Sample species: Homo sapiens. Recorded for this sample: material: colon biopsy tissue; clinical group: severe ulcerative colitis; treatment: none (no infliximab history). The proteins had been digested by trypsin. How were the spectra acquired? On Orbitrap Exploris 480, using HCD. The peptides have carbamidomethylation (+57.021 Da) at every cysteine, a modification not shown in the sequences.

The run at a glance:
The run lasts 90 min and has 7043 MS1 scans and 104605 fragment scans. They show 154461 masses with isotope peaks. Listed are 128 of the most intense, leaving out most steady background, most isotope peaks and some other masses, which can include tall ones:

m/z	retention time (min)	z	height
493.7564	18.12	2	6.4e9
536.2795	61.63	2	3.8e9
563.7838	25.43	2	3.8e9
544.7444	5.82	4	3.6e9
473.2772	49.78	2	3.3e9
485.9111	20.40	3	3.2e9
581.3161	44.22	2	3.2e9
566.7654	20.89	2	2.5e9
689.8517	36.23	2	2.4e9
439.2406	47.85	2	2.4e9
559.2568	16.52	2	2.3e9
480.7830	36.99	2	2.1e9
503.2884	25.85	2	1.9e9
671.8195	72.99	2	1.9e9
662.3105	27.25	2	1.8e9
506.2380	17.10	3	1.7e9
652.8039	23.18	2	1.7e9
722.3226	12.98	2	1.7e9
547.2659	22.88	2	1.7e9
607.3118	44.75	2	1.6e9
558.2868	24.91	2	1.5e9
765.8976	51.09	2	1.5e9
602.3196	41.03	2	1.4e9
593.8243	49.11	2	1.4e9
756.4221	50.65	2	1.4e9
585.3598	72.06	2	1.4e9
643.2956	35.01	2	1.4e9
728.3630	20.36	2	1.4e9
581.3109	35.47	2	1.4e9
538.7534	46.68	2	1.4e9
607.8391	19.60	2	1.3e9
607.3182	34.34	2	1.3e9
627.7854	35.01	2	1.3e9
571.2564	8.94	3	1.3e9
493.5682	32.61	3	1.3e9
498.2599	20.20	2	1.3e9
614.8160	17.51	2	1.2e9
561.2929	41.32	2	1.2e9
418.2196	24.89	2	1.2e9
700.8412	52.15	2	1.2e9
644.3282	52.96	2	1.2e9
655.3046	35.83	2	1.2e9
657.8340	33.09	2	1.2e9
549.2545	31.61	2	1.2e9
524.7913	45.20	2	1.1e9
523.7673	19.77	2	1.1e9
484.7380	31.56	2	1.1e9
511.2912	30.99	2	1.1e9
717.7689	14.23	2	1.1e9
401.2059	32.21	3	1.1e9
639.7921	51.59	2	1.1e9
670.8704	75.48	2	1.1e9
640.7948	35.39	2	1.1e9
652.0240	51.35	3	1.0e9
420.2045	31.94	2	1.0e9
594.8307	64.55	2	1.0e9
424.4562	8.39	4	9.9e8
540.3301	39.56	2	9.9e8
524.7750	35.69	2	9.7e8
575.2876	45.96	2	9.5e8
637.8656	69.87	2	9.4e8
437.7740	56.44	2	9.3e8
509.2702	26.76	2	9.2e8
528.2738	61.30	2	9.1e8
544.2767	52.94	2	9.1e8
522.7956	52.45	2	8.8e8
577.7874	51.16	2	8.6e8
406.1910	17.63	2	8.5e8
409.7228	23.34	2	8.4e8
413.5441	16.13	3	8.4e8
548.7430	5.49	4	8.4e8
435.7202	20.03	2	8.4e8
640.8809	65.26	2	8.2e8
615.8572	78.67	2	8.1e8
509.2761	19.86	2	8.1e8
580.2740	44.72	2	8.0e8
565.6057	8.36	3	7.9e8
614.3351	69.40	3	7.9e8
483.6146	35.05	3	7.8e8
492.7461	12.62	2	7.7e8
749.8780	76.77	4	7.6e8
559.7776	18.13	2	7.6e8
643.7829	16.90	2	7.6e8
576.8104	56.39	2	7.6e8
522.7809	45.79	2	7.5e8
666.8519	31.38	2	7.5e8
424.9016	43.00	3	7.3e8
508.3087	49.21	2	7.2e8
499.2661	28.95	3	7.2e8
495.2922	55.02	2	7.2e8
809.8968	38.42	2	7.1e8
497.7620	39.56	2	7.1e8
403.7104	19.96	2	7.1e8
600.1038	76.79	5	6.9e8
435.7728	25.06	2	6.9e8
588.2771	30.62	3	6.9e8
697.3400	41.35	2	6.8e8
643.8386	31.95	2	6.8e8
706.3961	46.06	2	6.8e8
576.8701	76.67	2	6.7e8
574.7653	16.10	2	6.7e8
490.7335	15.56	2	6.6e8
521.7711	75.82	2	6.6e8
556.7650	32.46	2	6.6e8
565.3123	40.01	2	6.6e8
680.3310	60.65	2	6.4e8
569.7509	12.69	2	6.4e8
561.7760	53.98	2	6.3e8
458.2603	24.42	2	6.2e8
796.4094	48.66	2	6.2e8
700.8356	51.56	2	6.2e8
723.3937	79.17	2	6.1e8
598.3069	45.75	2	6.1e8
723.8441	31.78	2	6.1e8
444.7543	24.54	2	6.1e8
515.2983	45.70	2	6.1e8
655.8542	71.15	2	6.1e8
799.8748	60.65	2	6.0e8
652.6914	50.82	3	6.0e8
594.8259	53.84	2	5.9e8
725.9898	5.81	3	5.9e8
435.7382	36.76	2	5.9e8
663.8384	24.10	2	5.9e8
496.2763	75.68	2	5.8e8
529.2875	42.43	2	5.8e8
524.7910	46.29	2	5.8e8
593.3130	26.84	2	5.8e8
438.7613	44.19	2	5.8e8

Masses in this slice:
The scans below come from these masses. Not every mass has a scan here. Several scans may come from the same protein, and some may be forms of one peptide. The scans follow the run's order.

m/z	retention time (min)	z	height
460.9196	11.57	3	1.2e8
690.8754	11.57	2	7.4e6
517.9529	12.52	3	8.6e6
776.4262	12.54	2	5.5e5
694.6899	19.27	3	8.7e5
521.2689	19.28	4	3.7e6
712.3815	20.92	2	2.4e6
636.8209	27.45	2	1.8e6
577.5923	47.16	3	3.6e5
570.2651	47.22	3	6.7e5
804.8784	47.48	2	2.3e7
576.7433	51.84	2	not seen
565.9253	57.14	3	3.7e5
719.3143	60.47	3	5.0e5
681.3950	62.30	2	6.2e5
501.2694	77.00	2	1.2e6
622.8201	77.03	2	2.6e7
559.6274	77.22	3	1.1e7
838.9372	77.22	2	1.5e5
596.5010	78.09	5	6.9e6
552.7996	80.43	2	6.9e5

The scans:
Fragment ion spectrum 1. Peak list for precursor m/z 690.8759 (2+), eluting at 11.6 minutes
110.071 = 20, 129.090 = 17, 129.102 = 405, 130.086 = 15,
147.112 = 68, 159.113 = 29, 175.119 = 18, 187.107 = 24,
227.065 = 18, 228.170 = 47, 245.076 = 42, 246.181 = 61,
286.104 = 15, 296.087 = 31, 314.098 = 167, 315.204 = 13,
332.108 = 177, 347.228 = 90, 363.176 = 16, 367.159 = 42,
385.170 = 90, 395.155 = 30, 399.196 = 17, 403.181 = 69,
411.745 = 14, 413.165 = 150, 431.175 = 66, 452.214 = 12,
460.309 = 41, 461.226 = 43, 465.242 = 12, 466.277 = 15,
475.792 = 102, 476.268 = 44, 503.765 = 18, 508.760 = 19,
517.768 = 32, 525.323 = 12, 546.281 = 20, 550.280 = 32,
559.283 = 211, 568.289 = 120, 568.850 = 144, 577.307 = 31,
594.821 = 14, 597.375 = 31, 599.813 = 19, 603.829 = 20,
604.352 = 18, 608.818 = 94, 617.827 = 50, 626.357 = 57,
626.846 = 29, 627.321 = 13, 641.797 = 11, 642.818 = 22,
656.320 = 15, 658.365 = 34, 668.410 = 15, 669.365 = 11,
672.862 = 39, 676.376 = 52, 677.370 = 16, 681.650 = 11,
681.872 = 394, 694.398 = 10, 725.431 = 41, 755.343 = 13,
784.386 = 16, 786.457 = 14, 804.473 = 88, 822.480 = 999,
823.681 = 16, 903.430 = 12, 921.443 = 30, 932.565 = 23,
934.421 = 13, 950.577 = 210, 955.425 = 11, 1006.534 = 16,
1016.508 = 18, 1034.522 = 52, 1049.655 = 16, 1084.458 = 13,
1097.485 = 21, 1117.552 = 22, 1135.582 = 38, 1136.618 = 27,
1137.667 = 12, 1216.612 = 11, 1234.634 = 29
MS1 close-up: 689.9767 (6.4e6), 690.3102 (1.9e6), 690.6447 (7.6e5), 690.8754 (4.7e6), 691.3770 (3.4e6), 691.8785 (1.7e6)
Assigned peaks: H immonium (110.071), y1-H2O (129.102), y1-NH3 (130.086), y1 (147.112), SV-CO internal (159.113), SV internal (187.107), b2-H2O (227.065), y2-H2O (228.170), b2 (245.076), y2 (246.181), b3-H2O (314.098), SVK internal (315.204), b3 (332.108), y3 (347.228), PGAH internal (363.176), a4 (403.181), y8^2 (411.745), b4-H2O (413.165), b4 (431.175), b9-H2O^2 (452.214), y4 (460.309), b9^2 (461.226), y9^2 (475.792), b10-H2O^2 (508.760), b10^2 (517.768), y10^2 (525.323), b5 (559.283), b11^2 (568.289), y11^2 (568.850), PGAHLT internal (577.307), y5 (597.375), b12-H2O^2 (608.818), b12^2 (617.827), y12^2 (626.357), b6 (656.320), y6 (668.410), p-H2O^2 (681.872), y7 (725.431), b8 (784.386), y8-H2O (804.473), y8 (822.480), b9-H2O (903.430), b9 (921.443), y9-H2O (932.565), y9 (950.577), a10 (1006.534), b10-H2O (1016.508), b10 (1034.522), y10 (1049.655), b11-H2O (1117.552), b11 (1135.582), b12-H2O (1216.612), b12 (1234.634)
Match: EDSVKPGAHLTVK
Estimated confidence: 0.99
Runners-up: none in contention

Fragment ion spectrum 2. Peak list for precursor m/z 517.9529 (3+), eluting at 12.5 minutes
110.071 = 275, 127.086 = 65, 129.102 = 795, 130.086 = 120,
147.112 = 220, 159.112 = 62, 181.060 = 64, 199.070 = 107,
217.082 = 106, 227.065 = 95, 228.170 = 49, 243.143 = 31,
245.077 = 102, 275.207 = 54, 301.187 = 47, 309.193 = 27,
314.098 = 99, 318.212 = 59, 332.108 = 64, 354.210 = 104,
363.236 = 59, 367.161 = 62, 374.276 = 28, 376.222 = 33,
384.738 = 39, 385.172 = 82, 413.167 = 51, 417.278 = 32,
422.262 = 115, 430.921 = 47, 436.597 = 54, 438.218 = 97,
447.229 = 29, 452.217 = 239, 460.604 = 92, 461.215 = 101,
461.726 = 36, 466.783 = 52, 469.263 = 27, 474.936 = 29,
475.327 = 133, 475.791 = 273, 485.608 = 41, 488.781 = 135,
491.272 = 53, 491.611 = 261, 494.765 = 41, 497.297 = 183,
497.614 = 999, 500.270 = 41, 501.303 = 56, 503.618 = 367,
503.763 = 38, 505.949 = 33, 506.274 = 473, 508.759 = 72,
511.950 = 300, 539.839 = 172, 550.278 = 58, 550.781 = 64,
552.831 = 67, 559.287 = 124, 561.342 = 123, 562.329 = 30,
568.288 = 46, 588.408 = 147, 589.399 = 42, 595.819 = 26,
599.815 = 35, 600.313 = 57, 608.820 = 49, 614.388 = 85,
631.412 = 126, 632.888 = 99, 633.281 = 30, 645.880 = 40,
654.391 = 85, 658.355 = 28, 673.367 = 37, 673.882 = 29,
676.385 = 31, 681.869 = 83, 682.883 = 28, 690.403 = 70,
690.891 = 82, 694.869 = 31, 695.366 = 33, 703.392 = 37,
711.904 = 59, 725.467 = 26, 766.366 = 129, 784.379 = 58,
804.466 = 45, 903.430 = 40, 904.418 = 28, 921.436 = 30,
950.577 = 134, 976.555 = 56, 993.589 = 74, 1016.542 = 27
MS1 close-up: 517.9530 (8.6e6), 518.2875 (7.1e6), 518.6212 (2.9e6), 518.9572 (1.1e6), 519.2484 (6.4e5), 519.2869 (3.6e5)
Against scan 1, this peptide measures about 171.10 Da heavier. Recurring here: scan 1's b2, b3, b8, b9, b11^2 and y1. Shifted by that mass, divided by the ion's charge: that scan's y2 to 417.278 (y3 here), y4 to 631.412 (y5 here), y8 to 993.589 (y9 here), y8^2 to 497.297 (y9^2 here), y9^2 to 561.342 (y10^2 here).
Assigned peaks: H immonium (110.071), y1-H2O (129.102), y1-NH3 (130.086), y1 (147.112), a2 (217.082), b2-H2O (227.065), b2 (245.077), y2-NH3 (301.187), b3-H2O (314.098), y2 (318.212), b3 (332.108), KPGA internal (354.210), y6-NH3^2 (376.222), y6^2 (384.738), b4-H2O (413.167), y3 (417.278), y12^3 (436.597), b9-H2O^2 (452.217), y13^3 (474.936), y9-NH3^2 (488.781), y9^2 (497.297), y4-NH3 (501.303), b10-H2O^2 (508.759), p-H2O^3 (511.950), y10-NH3^2 (552.831), b11-H2O^2 (559.287), y10^2 (561.342), b11^2 (568.288), b12-H2O^2 (608.820), y5-NH3 (614.388), y5 (631.412), y12-NH3^2 (645.880), y12^2 (654.391), y13-NH3^2 (703.392), y13^2 (711.904), b8-H2O (766.366), b8 (784.379), b9-H2O (903.430), b9-NH3 (904.418), b9 (921.436), y9-NH3 (976.555), y9 (993.589)
Match: EDSVKPGAHLTVK[Carbamyl]K
Estimated confidence: 0.85
Runners-up: none in contention

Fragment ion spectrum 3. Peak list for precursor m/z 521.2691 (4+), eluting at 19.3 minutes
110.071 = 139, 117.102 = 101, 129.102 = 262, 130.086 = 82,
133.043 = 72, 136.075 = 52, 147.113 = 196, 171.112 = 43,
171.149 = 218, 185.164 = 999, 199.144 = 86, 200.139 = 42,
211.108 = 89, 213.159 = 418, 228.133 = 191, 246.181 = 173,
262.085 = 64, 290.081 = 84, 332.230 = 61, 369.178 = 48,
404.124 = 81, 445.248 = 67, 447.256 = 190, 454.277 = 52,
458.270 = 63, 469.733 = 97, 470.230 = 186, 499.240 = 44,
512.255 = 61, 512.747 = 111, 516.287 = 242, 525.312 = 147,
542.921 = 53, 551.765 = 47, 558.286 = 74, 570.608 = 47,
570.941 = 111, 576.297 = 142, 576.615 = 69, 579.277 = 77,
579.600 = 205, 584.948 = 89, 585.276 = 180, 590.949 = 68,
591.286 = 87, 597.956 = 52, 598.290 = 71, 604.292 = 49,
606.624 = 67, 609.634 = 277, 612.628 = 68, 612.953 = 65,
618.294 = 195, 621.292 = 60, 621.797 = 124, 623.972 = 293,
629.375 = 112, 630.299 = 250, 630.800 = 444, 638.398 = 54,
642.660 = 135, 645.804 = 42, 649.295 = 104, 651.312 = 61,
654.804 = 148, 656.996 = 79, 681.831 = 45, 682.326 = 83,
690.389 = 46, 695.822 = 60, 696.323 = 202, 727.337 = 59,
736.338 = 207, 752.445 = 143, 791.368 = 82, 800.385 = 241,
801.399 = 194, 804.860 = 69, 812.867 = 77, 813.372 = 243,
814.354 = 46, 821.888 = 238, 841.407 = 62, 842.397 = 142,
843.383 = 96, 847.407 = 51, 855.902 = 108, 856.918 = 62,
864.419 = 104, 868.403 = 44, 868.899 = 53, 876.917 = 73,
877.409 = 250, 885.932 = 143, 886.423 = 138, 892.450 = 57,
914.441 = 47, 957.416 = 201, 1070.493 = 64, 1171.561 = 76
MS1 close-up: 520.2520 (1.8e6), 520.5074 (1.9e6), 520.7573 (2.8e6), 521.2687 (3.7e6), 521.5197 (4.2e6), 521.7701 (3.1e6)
Assigned peaks: H immonium (110.071), y1-H2O (129.102), y1-NH3 (130.086), C(cam) immonium (133.043), Y immonium (136.075), y1 (147.113), a2 (185.164), b2 (213.159), y2 (246.181), NCE internal (404.124), b7-H2O^2 (447.256), y14^3 (590.949), y14^3 M+1 (591.286), y15^3 (623.972), y11-H2O^2 (645.804), y5 (649.295), y11^2 (654.804), y16^3 (656.996), y12-H2O^2 (727.337), y12^2 (736.338), y13-NH3^2 (813.372), y13^2 (821.888), y7 (843.383), y14-H2O^2 (876.917), y14-NH3^2 (877.409), y8 (957.416), y9 (1070.493), y10 (1171.561)
Match: IVVQK[Carbamyl]YHTINGHNCEVK
Estimated confidence: 0.90
Runners-up: none in contention

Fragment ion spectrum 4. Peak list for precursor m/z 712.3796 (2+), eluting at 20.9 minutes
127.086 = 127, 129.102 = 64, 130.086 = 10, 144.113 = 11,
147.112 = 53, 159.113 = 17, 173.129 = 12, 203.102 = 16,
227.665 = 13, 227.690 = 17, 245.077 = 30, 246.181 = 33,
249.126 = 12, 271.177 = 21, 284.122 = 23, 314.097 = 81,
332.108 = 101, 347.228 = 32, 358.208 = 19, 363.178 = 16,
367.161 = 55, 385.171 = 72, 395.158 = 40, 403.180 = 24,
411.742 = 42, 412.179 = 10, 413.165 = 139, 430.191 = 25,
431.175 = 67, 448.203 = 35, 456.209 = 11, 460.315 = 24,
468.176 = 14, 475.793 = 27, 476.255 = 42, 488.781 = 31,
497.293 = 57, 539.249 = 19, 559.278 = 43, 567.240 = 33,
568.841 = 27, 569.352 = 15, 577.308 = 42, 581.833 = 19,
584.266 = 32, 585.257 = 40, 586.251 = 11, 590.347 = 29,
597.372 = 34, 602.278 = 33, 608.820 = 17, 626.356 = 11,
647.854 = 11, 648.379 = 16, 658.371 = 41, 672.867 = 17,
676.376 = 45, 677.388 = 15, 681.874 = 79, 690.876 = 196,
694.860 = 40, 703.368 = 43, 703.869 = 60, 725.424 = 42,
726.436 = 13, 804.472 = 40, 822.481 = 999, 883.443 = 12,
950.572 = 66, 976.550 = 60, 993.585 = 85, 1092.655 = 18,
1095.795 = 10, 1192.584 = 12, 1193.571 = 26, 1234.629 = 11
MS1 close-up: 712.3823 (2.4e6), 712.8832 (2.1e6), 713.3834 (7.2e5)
Against scan 1, the neutral mass is about 43.01 Da heavier. The peaks in common include scan 1's y1, y2, y3, y4, y5, y7, y8 and y8^2. Moved by the same mass, divided by the ion's charge: scan 1's b5 to 602.278, y9 to 993.585, y9^2 to 497.293, y10 to 1092.655, y11^2 to 590.347.
Assigned peaks: y1-H2O (129.102), y1-NH3 (130.086), y1 (147.112), b2 (245.077), y2 (246.181), VK[Carbamyl] internal (271.177), b3-H2O (314.097), b3 (332.108), y3 (347.228), SVK[Carbamyl] internal (358.208), PGAH internal (363.178), a4 (403.180), y8^2 (411.742), b4-H2O (413.165), b4 (431.175), y4 (460.315), y9-NH3^2 (488.781), y9^2 (497.293), PGAHLT internal (577.308), y11-NH3^2 (581.833), b5-H2O (584.266), b5-NH3 (585.257), y11^2 (590.347), y5 (597.372), b5 (602.278), y12^2 (647.854), p-H2O^2 (703.368), p-NH3^2 (703.869), y7 (725.424), y8-H2O (804.472), y8 (822.481), y9-NH3 (976.550), y9 (993.585), y10 (1092.655)
Match: EDSVK[Carbamyl]PGAHLTVK
Estimated confidence: 0.90
Runners-up: none in contention

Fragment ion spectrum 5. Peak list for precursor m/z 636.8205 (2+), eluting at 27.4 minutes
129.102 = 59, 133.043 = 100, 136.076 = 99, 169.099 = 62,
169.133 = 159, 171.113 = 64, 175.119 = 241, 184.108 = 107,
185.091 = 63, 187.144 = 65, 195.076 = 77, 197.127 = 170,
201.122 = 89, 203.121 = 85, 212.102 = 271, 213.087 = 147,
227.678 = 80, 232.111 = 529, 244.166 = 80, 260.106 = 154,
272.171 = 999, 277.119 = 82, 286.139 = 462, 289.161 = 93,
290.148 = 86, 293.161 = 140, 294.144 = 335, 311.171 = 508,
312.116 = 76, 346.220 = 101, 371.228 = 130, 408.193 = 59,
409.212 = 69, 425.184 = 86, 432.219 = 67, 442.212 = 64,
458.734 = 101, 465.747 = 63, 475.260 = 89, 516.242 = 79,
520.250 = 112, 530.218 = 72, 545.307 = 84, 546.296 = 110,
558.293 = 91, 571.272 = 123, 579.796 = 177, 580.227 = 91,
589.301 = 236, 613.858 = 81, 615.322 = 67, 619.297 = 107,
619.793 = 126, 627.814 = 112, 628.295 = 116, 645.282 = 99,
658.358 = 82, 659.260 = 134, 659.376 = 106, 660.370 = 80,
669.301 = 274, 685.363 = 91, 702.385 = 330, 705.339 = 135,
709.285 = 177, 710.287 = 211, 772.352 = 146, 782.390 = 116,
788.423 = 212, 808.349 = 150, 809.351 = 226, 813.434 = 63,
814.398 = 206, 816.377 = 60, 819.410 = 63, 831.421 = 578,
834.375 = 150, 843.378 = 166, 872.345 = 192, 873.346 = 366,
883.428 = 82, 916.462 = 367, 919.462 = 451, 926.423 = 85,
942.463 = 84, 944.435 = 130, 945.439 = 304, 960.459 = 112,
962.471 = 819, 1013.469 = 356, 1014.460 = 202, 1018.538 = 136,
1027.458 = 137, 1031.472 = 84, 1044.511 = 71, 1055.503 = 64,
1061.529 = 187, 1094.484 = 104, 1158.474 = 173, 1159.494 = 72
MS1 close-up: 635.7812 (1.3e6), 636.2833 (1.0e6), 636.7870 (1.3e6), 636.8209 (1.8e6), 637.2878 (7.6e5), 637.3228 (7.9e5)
Assigned peaks: y1 (175.119), a2 (184.108), b2-NH3 (195.076), b2 (212.102), b3-H2O (293.161), b3-NH3 (294.144), b3 (311.171), y2 (346.220), b4-NH3 (425.184), b4 (442.212), y3 (475.260), y9^2 (579.796), y4 (589.301), p-H2O^2 (627.814), y5-NH3 (685.363), y5 (702.385), y6-NH3 (814.398), y6 (831.421), y7-NH3 (945.439), y7 (962.471), y8-NH3 (1044.511), y8 (1061.529)
Match: NPVMELNEK[Carbamyl]R
Estimated confidence: 0.90
Runners-up: none in contention

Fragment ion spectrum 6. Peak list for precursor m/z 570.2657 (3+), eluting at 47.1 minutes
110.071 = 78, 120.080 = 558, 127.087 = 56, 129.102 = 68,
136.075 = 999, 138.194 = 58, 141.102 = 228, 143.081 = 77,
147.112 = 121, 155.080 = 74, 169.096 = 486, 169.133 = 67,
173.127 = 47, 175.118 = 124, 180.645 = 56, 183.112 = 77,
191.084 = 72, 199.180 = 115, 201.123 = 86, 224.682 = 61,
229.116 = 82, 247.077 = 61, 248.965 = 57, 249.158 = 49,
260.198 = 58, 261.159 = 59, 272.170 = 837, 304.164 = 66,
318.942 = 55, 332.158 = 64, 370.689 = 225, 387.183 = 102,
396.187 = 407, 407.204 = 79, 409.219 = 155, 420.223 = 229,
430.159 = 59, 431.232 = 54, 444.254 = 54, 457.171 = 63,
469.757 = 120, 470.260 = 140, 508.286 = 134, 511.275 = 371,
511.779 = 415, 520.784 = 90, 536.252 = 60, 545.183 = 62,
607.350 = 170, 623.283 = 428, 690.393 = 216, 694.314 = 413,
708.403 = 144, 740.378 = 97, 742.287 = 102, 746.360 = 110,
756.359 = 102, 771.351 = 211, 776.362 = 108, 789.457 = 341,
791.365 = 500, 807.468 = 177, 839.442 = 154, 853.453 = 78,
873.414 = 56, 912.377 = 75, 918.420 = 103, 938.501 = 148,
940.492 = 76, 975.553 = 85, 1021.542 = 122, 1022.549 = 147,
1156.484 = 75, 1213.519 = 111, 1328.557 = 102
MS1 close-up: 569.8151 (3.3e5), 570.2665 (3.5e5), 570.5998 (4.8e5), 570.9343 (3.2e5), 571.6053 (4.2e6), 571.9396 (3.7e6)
Assigned peaks: F immonium (120.080), y1 (175.118), a2 (199.180), y7-H2O^2 (387.183), y7^2 (396.187), y3 (407.204), DQGE internal (430.159), b4 (470.260), y4 (536.252), y5 (623.283), y6 (694.314), b7 (771.351), y7 (791.365), b8 (918.420)
Match: ILDQGEDFPASEMTR
Estimated confidence: 0.99
Runners-up: none in contention

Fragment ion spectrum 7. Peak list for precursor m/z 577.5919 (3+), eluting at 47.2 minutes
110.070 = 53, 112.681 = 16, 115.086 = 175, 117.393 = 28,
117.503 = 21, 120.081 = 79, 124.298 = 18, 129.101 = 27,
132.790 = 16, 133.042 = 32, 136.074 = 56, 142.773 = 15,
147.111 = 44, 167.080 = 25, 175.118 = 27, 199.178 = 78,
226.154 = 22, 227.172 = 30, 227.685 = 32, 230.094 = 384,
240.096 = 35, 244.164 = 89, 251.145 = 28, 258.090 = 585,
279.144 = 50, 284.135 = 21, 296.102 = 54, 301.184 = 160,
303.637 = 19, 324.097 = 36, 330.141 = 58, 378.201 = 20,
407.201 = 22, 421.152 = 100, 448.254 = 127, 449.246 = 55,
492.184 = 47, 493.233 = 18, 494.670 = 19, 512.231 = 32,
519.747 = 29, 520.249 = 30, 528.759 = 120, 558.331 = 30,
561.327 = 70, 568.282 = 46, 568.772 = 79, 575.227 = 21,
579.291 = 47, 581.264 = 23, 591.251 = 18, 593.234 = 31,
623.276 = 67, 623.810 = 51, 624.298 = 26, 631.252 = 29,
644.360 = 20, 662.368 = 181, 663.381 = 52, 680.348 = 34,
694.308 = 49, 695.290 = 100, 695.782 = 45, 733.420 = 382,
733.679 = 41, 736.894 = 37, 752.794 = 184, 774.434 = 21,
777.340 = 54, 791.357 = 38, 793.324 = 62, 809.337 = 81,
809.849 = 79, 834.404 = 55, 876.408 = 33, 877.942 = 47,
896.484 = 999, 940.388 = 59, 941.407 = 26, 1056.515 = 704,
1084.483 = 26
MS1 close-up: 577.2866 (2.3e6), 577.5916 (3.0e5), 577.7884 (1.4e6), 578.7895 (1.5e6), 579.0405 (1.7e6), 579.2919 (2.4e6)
Assigned peaks: F immonium (120.081), y1 (175.118), a2 (199.178), b2 (227.172), y3 (407.201), y5 (623.276), y11^2 (631.252), y6 (694.308), y12^2 (695.290), y13^2 (752.794), y7 (791.357), b7 (793.324), y14^2 (809.337), b8 (940.388)
Match: ILDQGEDFPASEMTR + a sodium ion in place of a proton (+21.982 Da) (site open)
Estimated confidence: 0.40
Runners-up: none in contention

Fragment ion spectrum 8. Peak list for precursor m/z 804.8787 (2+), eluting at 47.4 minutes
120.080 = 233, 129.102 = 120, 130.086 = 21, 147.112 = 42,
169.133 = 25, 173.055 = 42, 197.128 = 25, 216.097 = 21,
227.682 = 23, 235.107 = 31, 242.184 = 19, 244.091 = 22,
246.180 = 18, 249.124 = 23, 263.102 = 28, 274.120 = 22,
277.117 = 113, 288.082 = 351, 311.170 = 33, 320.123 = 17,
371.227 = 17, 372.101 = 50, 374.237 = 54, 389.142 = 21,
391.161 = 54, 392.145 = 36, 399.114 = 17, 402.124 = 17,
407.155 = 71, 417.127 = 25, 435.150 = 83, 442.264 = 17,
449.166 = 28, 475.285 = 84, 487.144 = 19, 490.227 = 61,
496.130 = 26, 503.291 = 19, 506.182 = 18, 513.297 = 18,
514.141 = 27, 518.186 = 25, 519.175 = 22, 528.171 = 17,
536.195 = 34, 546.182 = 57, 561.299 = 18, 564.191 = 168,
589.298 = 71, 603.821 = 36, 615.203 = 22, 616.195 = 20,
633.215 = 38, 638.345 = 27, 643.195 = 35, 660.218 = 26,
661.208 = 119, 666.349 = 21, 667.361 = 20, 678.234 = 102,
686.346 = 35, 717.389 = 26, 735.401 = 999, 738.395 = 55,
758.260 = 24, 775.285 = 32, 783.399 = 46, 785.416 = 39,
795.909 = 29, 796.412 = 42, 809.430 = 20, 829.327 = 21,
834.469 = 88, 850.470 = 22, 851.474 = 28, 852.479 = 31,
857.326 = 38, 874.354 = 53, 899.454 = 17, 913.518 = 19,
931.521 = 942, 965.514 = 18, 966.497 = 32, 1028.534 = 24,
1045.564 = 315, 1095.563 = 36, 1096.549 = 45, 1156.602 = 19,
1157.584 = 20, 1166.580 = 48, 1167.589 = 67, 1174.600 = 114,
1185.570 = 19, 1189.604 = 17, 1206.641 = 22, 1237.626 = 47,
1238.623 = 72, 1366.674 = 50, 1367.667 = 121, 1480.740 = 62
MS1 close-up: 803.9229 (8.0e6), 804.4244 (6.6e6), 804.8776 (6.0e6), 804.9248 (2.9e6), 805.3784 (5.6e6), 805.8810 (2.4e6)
Assigned peaks: F immonium (120.080), y1-H2O (129.102), y1-NH3 (130.086), y1 (147.112), PV-CO internal (169.133), b2 (173.055), PV internal (197.128), EN-CO internal (216.097), DF-CO internal (235.107), EN internal (244.091), y2 (246.180), FE-CO internal (249.124), DF internal (263.102), FE internal (277.117), b3 (288.082), NPV internal (311.170), GDF internal (320.123), y4 (374.237), FEN internal (391.161), DFE internal (392.145), a4 (407.155), b4 (435.150), GDFE internal (449.166), y5 (475.285), PYTGA internal (490.227), DFEN internal (506.182), a5 (536.195), b5-H2O (546.182), b5 (564.191), PYTGAV internal (589.298), y6 (638.345), b6-H2O (660.218), b6-NH3 (661.208), b6 (678.234), y7-H2O (717.389), y7 (735.401), b7-NH3 (758.260), b7 (775.285), y8 (834.469), b8-NH3 (857.326), b8 (874.354), y9-H2O (913.518), y9 (931.521), y10-NH3 (1028.534), y10 (1045.564), y11-H2O (1156.602), y11-NH3 (1157.584), y11 (1174.600)
Match: DGDFENPVPYTGAVK
Estimated confidence: 0.99
Runners-up: none in contention
Likely also present: KLEAAEDIAYQLSR, charge 2, m/z 803.92; its peaks: b2 (242.184), b3 (371.227), b4 (442.264), y4 (503.291), b5 (513.297), y7 (850.470)

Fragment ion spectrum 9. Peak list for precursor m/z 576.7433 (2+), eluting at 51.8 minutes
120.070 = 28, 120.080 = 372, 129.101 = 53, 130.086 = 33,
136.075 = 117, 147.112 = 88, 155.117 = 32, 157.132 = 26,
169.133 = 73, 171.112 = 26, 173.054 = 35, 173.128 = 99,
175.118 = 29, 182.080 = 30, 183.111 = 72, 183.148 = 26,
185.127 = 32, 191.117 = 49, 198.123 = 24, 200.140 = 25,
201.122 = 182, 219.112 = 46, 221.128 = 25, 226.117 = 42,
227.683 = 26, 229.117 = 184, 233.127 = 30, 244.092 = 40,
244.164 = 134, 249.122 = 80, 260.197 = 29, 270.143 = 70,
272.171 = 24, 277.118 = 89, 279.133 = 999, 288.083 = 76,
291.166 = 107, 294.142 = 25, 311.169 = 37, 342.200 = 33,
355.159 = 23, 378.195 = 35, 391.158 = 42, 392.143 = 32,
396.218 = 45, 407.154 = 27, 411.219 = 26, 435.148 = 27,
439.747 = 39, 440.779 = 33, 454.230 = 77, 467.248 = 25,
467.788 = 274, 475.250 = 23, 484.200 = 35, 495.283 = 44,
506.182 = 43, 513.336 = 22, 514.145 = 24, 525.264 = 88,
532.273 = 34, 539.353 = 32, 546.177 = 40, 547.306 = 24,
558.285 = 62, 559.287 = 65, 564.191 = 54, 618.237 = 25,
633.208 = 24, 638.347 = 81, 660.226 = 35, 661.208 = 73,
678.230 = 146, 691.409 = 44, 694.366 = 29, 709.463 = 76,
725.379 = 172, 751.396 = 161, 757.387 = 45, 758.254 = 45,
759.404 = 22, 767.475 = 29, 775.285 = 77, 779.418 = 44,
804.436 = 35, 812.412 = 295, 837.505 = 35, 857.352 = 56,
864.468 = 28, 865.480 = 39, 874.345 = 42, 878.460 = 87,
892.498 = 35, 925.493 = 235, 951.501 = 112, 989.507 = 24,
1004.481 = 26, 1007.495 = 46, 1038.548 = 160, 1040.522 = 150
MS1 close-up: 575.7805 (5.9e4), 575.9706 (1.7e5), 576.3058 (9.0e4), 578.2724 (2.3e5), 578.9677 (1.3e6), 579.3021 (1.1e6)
Against scan 8, the neutral mass is about 456.27 Da lighter. Shared peaks include that scan's b2, b3, b4, b5, b6, b7 and b8. Shifted by that mass: that scan's y6 to 182.080 (y1 here), y7 to 279.133 (y2 here), y8 to 378.195 (y3 here), y9 to 475.250 (y4 here).
Assigned peaks: F immonium (120.080), Y immonium (136.075), b2 (173.054), y1 (182.080), y2 (279.133), b3 (288.083), NPV internal (311.169), y3 (378.195), FEN internal (391.158), DFE internal (392.143), a4 (407.154), b4 (435.148), y4 (475.250), DFEN internal (506.182), b5-H2O (546.177), b5 (564.191), b6-H2O (660.226), b6-NH3 (661.208), b6 (678.230), b7-NH3 (758.254), b7 (775.285), b8 (874.345)
Match: DGDFENPVPY
Estimated confidence: 0.99
Runners-up: none in contention

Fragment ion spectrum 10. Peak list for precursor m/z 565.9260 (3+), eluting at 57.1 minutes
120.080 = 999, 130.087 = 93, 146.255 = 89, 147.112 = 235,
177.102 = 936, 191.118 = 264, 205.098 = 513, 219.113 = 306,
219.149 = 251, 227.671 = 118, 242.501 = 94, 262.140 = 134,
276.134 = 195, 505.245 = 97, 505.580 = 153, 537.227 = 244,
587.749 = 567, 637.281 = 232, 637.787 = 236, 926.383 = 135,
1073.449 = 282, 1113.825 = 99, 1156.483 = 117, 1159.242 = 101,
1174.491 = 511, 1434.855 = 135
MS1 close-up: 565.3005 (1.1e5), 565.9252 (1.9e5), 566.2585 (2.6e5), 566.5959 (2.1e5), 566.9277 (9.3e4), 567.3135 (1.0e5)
Assigned peaks: F immonium (120.080), y1-NH3 (130.087), y1 (147.112), a2 (177.102), FA-CO internal (191.118), b2 (205.098), FA internal (219.113), y2 (262.140), b3 (276.134), y9^2 (537.227), y10^2 (587.749), y11^2 (637.281), y11^2 M+1 (637.787), y8 (926.383), y9 (1073.449), y10-H2O (1156.483), y10 (1174.491)
Match: GFAFVTFDDHDT[Dehydrated]VDK
Estimated confidence: 0.25
Runners-up: GFAFVTFD[Dehydrated]DHDTVDK - 0.20; GFAFVTFDD[Dehydrated]HDTVDK - 0.20; GFAFVTFDDHD[Dehydrated]TVDK - 0.20
The site of the modification is ambiguous.

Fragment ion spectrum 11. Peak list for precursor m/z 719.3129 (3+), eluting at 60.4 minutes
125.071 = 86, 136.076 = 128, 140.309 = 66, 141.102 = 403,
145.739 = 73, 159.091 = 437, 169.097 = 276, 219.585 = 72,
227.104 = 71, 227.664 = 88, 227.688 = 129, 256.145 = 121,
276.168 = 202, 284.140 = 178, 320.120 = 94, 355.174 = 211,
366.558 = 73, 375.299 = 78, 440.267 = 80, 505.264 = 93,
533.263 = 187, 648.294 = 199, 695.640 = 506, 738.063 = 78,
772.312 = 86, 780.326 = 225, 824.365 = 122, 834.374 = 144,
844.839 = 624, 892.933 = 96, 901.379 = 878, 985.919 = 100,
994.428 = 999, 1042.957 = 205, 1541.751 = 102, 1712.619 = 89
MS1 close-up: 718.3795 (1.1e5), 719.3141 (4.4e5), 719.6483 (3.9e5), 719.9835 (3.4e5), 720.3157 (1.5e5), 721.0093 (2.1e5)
Assigned peaks: Y immonium (136.076), a2 (141.102), W immonium (159.091), b2 (169.097), PE internal (227.104), PW-CO internal (256.145), y2 (276.168), PW internal (284.140), b3 (355.174), y4 (533.263), y5 (648.294), y16^3 (695.640), y12^2 (780.326), y6 (834.374), y13^2 (844.839), y14^2 (901.379), y15-NH3^2 (985.919), y15^2 (994.428), y16^2 (1042.957)
Match: APWIEQEGPEYWDQETR with a sodium ion in place of a proton (+21.982 Da) (unlocalised)
Estimated confidence: 0.90
Runners-up: none in contention

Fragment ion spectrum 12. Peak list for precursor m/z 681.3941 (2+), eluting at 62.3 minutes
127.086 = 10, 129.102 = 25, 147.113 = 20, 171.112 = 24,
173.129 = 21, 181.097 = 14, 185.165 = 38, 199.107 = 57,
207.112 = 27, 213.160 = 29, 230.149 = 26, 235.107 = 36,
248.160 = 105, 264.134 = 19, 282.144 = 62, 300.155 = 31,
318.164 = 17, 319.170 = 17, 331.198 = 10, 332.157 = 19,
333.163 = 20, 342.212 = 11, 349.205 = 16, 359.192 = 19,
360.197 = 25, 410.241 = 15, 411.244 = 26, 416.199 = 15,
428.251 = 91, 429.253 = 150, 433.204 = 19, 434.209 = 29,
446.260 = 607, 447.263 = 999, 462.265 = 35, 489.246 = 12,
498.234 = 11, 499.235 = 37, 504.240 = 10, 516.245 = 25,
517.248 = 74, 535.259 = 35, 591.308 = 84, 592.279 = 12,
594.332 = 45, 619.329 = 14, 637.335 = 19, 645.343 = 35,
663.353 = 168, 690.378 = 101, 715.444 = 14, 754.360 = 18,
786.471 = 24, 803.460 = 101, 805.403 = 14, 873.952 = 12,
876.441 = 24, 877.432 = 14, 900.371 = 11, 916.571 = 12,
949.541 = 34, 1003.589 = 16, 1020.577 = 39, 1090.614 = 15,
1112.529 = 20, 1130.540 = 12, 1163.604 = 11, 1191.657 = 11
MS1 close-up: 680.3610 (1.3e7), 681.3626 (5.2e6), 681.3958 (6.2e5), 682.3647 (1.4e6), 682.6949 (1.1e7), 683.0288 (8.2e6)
Assigned peaks: y1-H2O (129.102), y1 (147.113), b2 (171.112), b3 (342.212), y7 (715.444), y8 (786.471), y9 (949.541), y10 (1020.577), y11 (1191.657)
Match: VAK[Carbamyl]AYAALAALEK
Estimated confidence: 0.40
Runners-up: none in contention

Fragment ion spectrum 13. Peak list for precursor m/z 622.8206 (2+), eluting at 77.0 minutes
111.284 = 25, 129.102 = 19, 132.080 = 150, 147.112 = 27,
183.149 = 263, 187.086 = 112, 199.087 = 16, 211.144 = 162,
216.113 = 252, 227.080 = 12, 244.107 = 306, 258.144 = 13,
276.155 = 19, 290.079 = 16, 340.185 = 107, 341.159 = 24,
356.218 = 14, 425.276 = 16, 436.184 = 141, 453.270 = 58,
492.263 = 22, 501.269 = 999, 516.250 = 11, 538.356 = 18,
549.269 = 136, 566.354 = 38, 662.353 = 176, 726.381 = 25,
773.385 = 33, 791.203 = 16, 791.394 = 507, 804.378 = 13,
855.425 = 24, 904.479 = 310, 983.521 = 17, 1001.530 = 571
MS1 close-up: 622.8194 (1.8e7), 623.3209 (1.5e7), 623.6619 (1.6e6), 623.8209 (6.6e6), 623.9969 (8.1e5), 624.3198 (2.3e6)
Assigned peaks: y1-H2O (129.102), y1 (147.112), PL-CO internal (183.149), PL internal (211.144), a2 (216.113), b2 (244.107), y2-H2O (258.144), y2 (276.155), CE internal (290.079), PLE internal (340.185), b3 (341.159), LEL internal (356.218), y3 (436.184), PLEL internal (453.270), y8-H2O^2 (492.263), y8^2 (501.269), ELLC internal (516.250), y4 (549.269), PLELL internal (566.354), y5 (662.353), PLELLC internal (726.381), y6-H2O (773.385), y6 (791.394), y7 (904.479), y8-H2O (983.521), y8 (1001.530)
Match: GWPLELLCEK
Estimated confidence: 0.60
Runners-up: GWPLELICEK - 0.35
Mass alone cannot separate the I and L versions.

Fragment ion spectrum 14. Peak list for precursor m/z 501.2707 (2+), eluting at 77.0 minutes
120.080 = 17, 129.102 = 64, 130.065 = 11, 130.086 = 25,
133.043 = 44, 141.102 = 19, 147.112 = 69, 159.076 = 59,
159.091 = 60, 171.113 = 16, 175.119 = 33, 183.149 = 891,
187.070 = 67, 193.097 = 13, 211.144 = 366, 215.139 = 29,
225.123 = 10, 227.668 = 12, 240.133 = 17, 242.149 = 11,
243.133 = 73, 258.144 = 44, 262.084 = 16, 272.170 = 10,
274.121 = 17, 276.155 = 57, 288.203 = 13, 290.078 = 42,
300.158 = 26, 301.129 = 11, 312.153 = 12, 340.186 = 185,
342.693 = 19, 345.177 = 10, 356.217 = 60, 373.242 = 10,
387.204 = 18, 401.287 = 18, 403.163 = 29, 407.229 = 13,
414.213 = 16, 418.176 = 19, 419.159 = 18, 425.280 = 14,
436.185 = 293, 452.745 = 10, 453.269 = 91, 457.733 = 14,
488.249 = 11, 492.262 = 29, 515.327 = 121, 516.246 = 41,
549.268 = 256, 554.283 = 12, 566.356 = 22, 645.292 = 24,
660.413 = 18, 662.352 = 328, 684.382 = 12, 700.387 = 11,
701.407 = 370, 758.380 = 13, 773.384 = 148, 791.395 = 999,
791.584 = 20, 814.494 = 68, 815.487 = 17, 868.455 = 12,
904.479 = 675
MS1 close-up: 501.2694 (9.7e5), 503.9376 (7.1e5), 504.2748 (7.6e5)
Assigned peaks: y1-H2O (129.102), y1-NH3 (130.086), C(cam) immonium (133.043), y1 (147.112), a2 (183.149), b2 (211.144), LE-CO internal (215.139), LE-H2O internal (225.123), LE internal (243.133), y2-H2O (258.144), CE-CO internal (262.084), LC internal (274.121), y2 (276.155), CE internal (290.078), b3 (340.186), LEL internal (356.217), LLC internal (387.204), LCE internal (403.163), y3-H2O (418.176), y3-NH3 (419.159), y3 (436.185), y7^2 (452.745), b4 (453.269), p-H2O^2 (492.262), ELLC internal (516.246), y4 (549.268), b5 (566.356), y5 (662.352), y6-H2O (773.384), y6 (791.395), y7 (904.479)
Match: PLELLCEK
Estimated confidence: 0.90
Runners-up: PLELICEK - 0.10
Mass alone cannot separate the I and L versions.

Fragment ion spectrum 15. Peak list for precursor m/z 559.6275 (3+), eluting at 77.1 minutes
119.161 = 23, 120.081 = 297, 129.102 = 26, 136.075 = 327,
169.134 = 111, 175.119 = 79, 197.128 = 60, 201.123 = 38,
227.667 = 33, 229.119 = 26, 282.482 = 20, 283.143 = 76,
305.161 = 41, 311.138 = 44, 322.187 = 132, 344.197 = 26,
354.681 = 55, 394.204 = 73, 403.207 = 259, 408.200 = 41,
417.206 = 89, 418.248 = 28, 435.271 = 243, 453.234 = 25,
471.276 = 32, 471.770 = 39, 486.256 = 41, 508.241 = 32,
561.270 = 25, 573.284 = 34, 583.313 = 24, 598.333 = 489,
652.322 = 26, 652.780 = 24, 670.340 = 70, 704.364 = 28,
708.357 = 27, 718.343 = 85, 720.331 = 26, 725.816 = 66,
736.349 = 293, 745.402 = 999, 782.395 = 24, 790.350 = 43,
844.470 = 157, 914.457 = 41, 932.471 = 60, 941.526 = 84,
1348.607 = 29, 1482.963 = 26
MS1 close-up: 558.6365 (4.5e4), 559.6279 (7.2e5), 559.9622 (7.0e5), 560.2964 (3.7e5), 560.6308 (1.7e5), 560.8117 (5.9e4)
Assigned peaks: F immonium (120.081), Y immonium (136.075), PV-CO internal (169.134), y1 (175.119), PV internal (197.128), a2 (201.123), b2 (229.119), FY-CO internal (283.143), y2-NH3 (305.161), FY internal (311.138), y2 (322.187), PVF internal (344.197), b7-H2O^2 (408.200), b7^2 (417.206), y3-NH3 (418.248), y3 (435.271), b4 (486.256), KESY internal (508.241), b5 (573.284), y4 (598.333), y10-NH3^2 (652.322), a6 (708.357), b6-H2O (718.343), b6 (736.349), y5 (745.402), y12^2 (782.395), y6 (844.470), b8-H2O (914.457), b8 (932.471), y7 (941.526)
Match: LDKESYPVFYLFR
Estimated confidence: 0.99
Runners-up: none in contention

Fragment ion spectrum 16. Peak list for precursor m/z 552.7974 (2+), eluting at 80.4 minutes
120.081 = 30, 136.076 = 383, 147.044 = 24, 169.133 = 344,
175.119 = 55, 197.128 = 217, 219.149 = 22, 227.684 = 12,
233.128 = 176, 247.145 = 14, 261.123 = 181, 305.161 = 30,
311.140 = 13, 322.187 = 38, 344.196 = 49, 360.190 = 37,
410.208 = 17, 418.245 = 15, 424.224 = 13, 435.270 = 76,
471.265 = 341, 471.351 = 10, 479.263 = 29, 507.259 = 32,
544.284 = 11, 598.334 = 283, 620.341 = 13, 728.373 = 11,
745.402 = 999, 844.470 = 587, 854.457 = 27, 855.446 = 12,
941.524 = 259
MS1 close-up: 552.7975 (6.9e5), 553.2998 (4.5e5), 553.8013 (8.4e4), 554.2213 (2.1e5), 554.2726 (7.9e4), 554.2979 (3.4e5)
Against scan 15, this peptide measures about 572.28 Da lighter. Recurring here: that scan's y1, y2, y3, y4, y5, y6 and y7. Moved by the same mass: that scan's b8 to 360.190 (b3 here).
Assigned peaks: F immonium (120.081), Y immonium (136.076), PV-CO internal (169.133), y1 (175.119), PV internal (197.128), VF-CO internal (219.149), a2 (233.128), VF internal (247.145), b2 (261.123), y2-NH3 (305.161), FY internal (311.140), y2 (322.187), PVF internal (344.196), b3 (360.190), VFY internal (410.208), y3-NH3 (418.245), FYL internal (424.224), y3 (435.270), y7^2 (471.265), a4 (479.263), b4 (507.259), p-NH3^2 (544.284), y4 (598.334), PVFYL internal (620.341), y5-NH3 (728.373), y5 (745.402), y6 (844.470), y7 (941.524)
Match: YPVFYLFR
Estimated confidence: 0.99
Runners-up: none in contention

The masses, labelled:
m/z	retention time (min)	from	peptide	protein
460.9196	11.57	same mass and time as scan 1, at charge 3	EDSVKPGAHLTVK	HNRNPA3
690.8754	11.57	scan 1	EDSVKPGAHLTVK	HNRNPA3
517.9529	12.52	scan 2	EDSVKPGAHLTVK[Carbamyl]K	HNRNPA3
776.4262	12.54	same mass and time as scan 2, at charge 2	EDSVKPGAHLTVK[Carbamyl]K	HNRNPA3
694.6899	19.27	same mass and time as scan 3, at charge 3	IVVQK[Carbamyl]YHTINGHNCEVK	HNRNPA3
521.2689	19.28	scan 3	IVVQK[Carbamyl]YHTINGHNCEVK	HNRNPA3
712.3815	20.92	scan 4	EDSVK[Carbamyl]PGAHLTVK	HNRNPA3
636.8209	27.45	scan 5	NPVMELNEK[Carbamyl]R	ILF3 (or a close relative)
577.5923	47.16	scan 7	ILDQGEDFPASEMTR + a sodium ion in place of a proton (+21.982 Da) (site open) (only a guess)	ERP29, if the peptide is right
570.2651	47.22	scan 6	ILDQGEDFPASEMTR	ERP29
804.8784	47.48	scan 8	DGDFENPVPYTGAVK	ERP29
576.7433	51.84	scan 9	DGDFENPVPY	ERP29
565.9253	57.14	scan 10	GFAFVTFDDHDT[Dehydrated]VDK (site uncertain)	HNRNPA3
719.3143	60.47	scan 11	APWIEQEGPEYWDQETR, carrying a sodium ion in place of a proton (+21.982 Da) at an undetermined site	HLA-A
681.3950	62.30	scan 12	VAK[Carbamyl]AYAALAALEK (only a guess)	ILF3, if the peptide is right
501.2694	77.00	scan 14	PLELLCEK	ILF3 (or a close relative)
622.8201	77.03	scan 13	GWPLELLCEK (I or L uncertain)	ILF3 (or a close relative)
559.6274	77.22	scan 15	LDKESYPVFYLFR	ERP29
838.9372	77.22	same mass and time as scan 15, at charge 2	LDKESYPVFYLFR	ERP29
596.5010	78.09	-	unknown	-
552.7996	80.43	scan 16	YPVFYLFR	ERP29

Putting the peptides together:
- Scans 1, 2, 3, 4 and 10: 4 peptides of Heterogeneous nuclear ribonucleoprotein A3 (HNRNPA3, P51991). These scans cover residues 114-127 and 168-199 of its 378 residues.
- Scans 5, 13 and 14: 3 peptides of Interleukin enhancer-binding factor 3 (ILF3, Q12906). These scans cover residues 248-257 and 527-536 of its 894 residues. Each could also come from a close relative. Scan 12 may belong here too.
- Scans 6, 8, 9, 15 and 16: 5 peptides of Endoplasmic reticulum resident protein 29 (ERP29, P30040). These scans cover residues 110-137 and 209-223 of its 261 residues. Scan 7 may belong here too.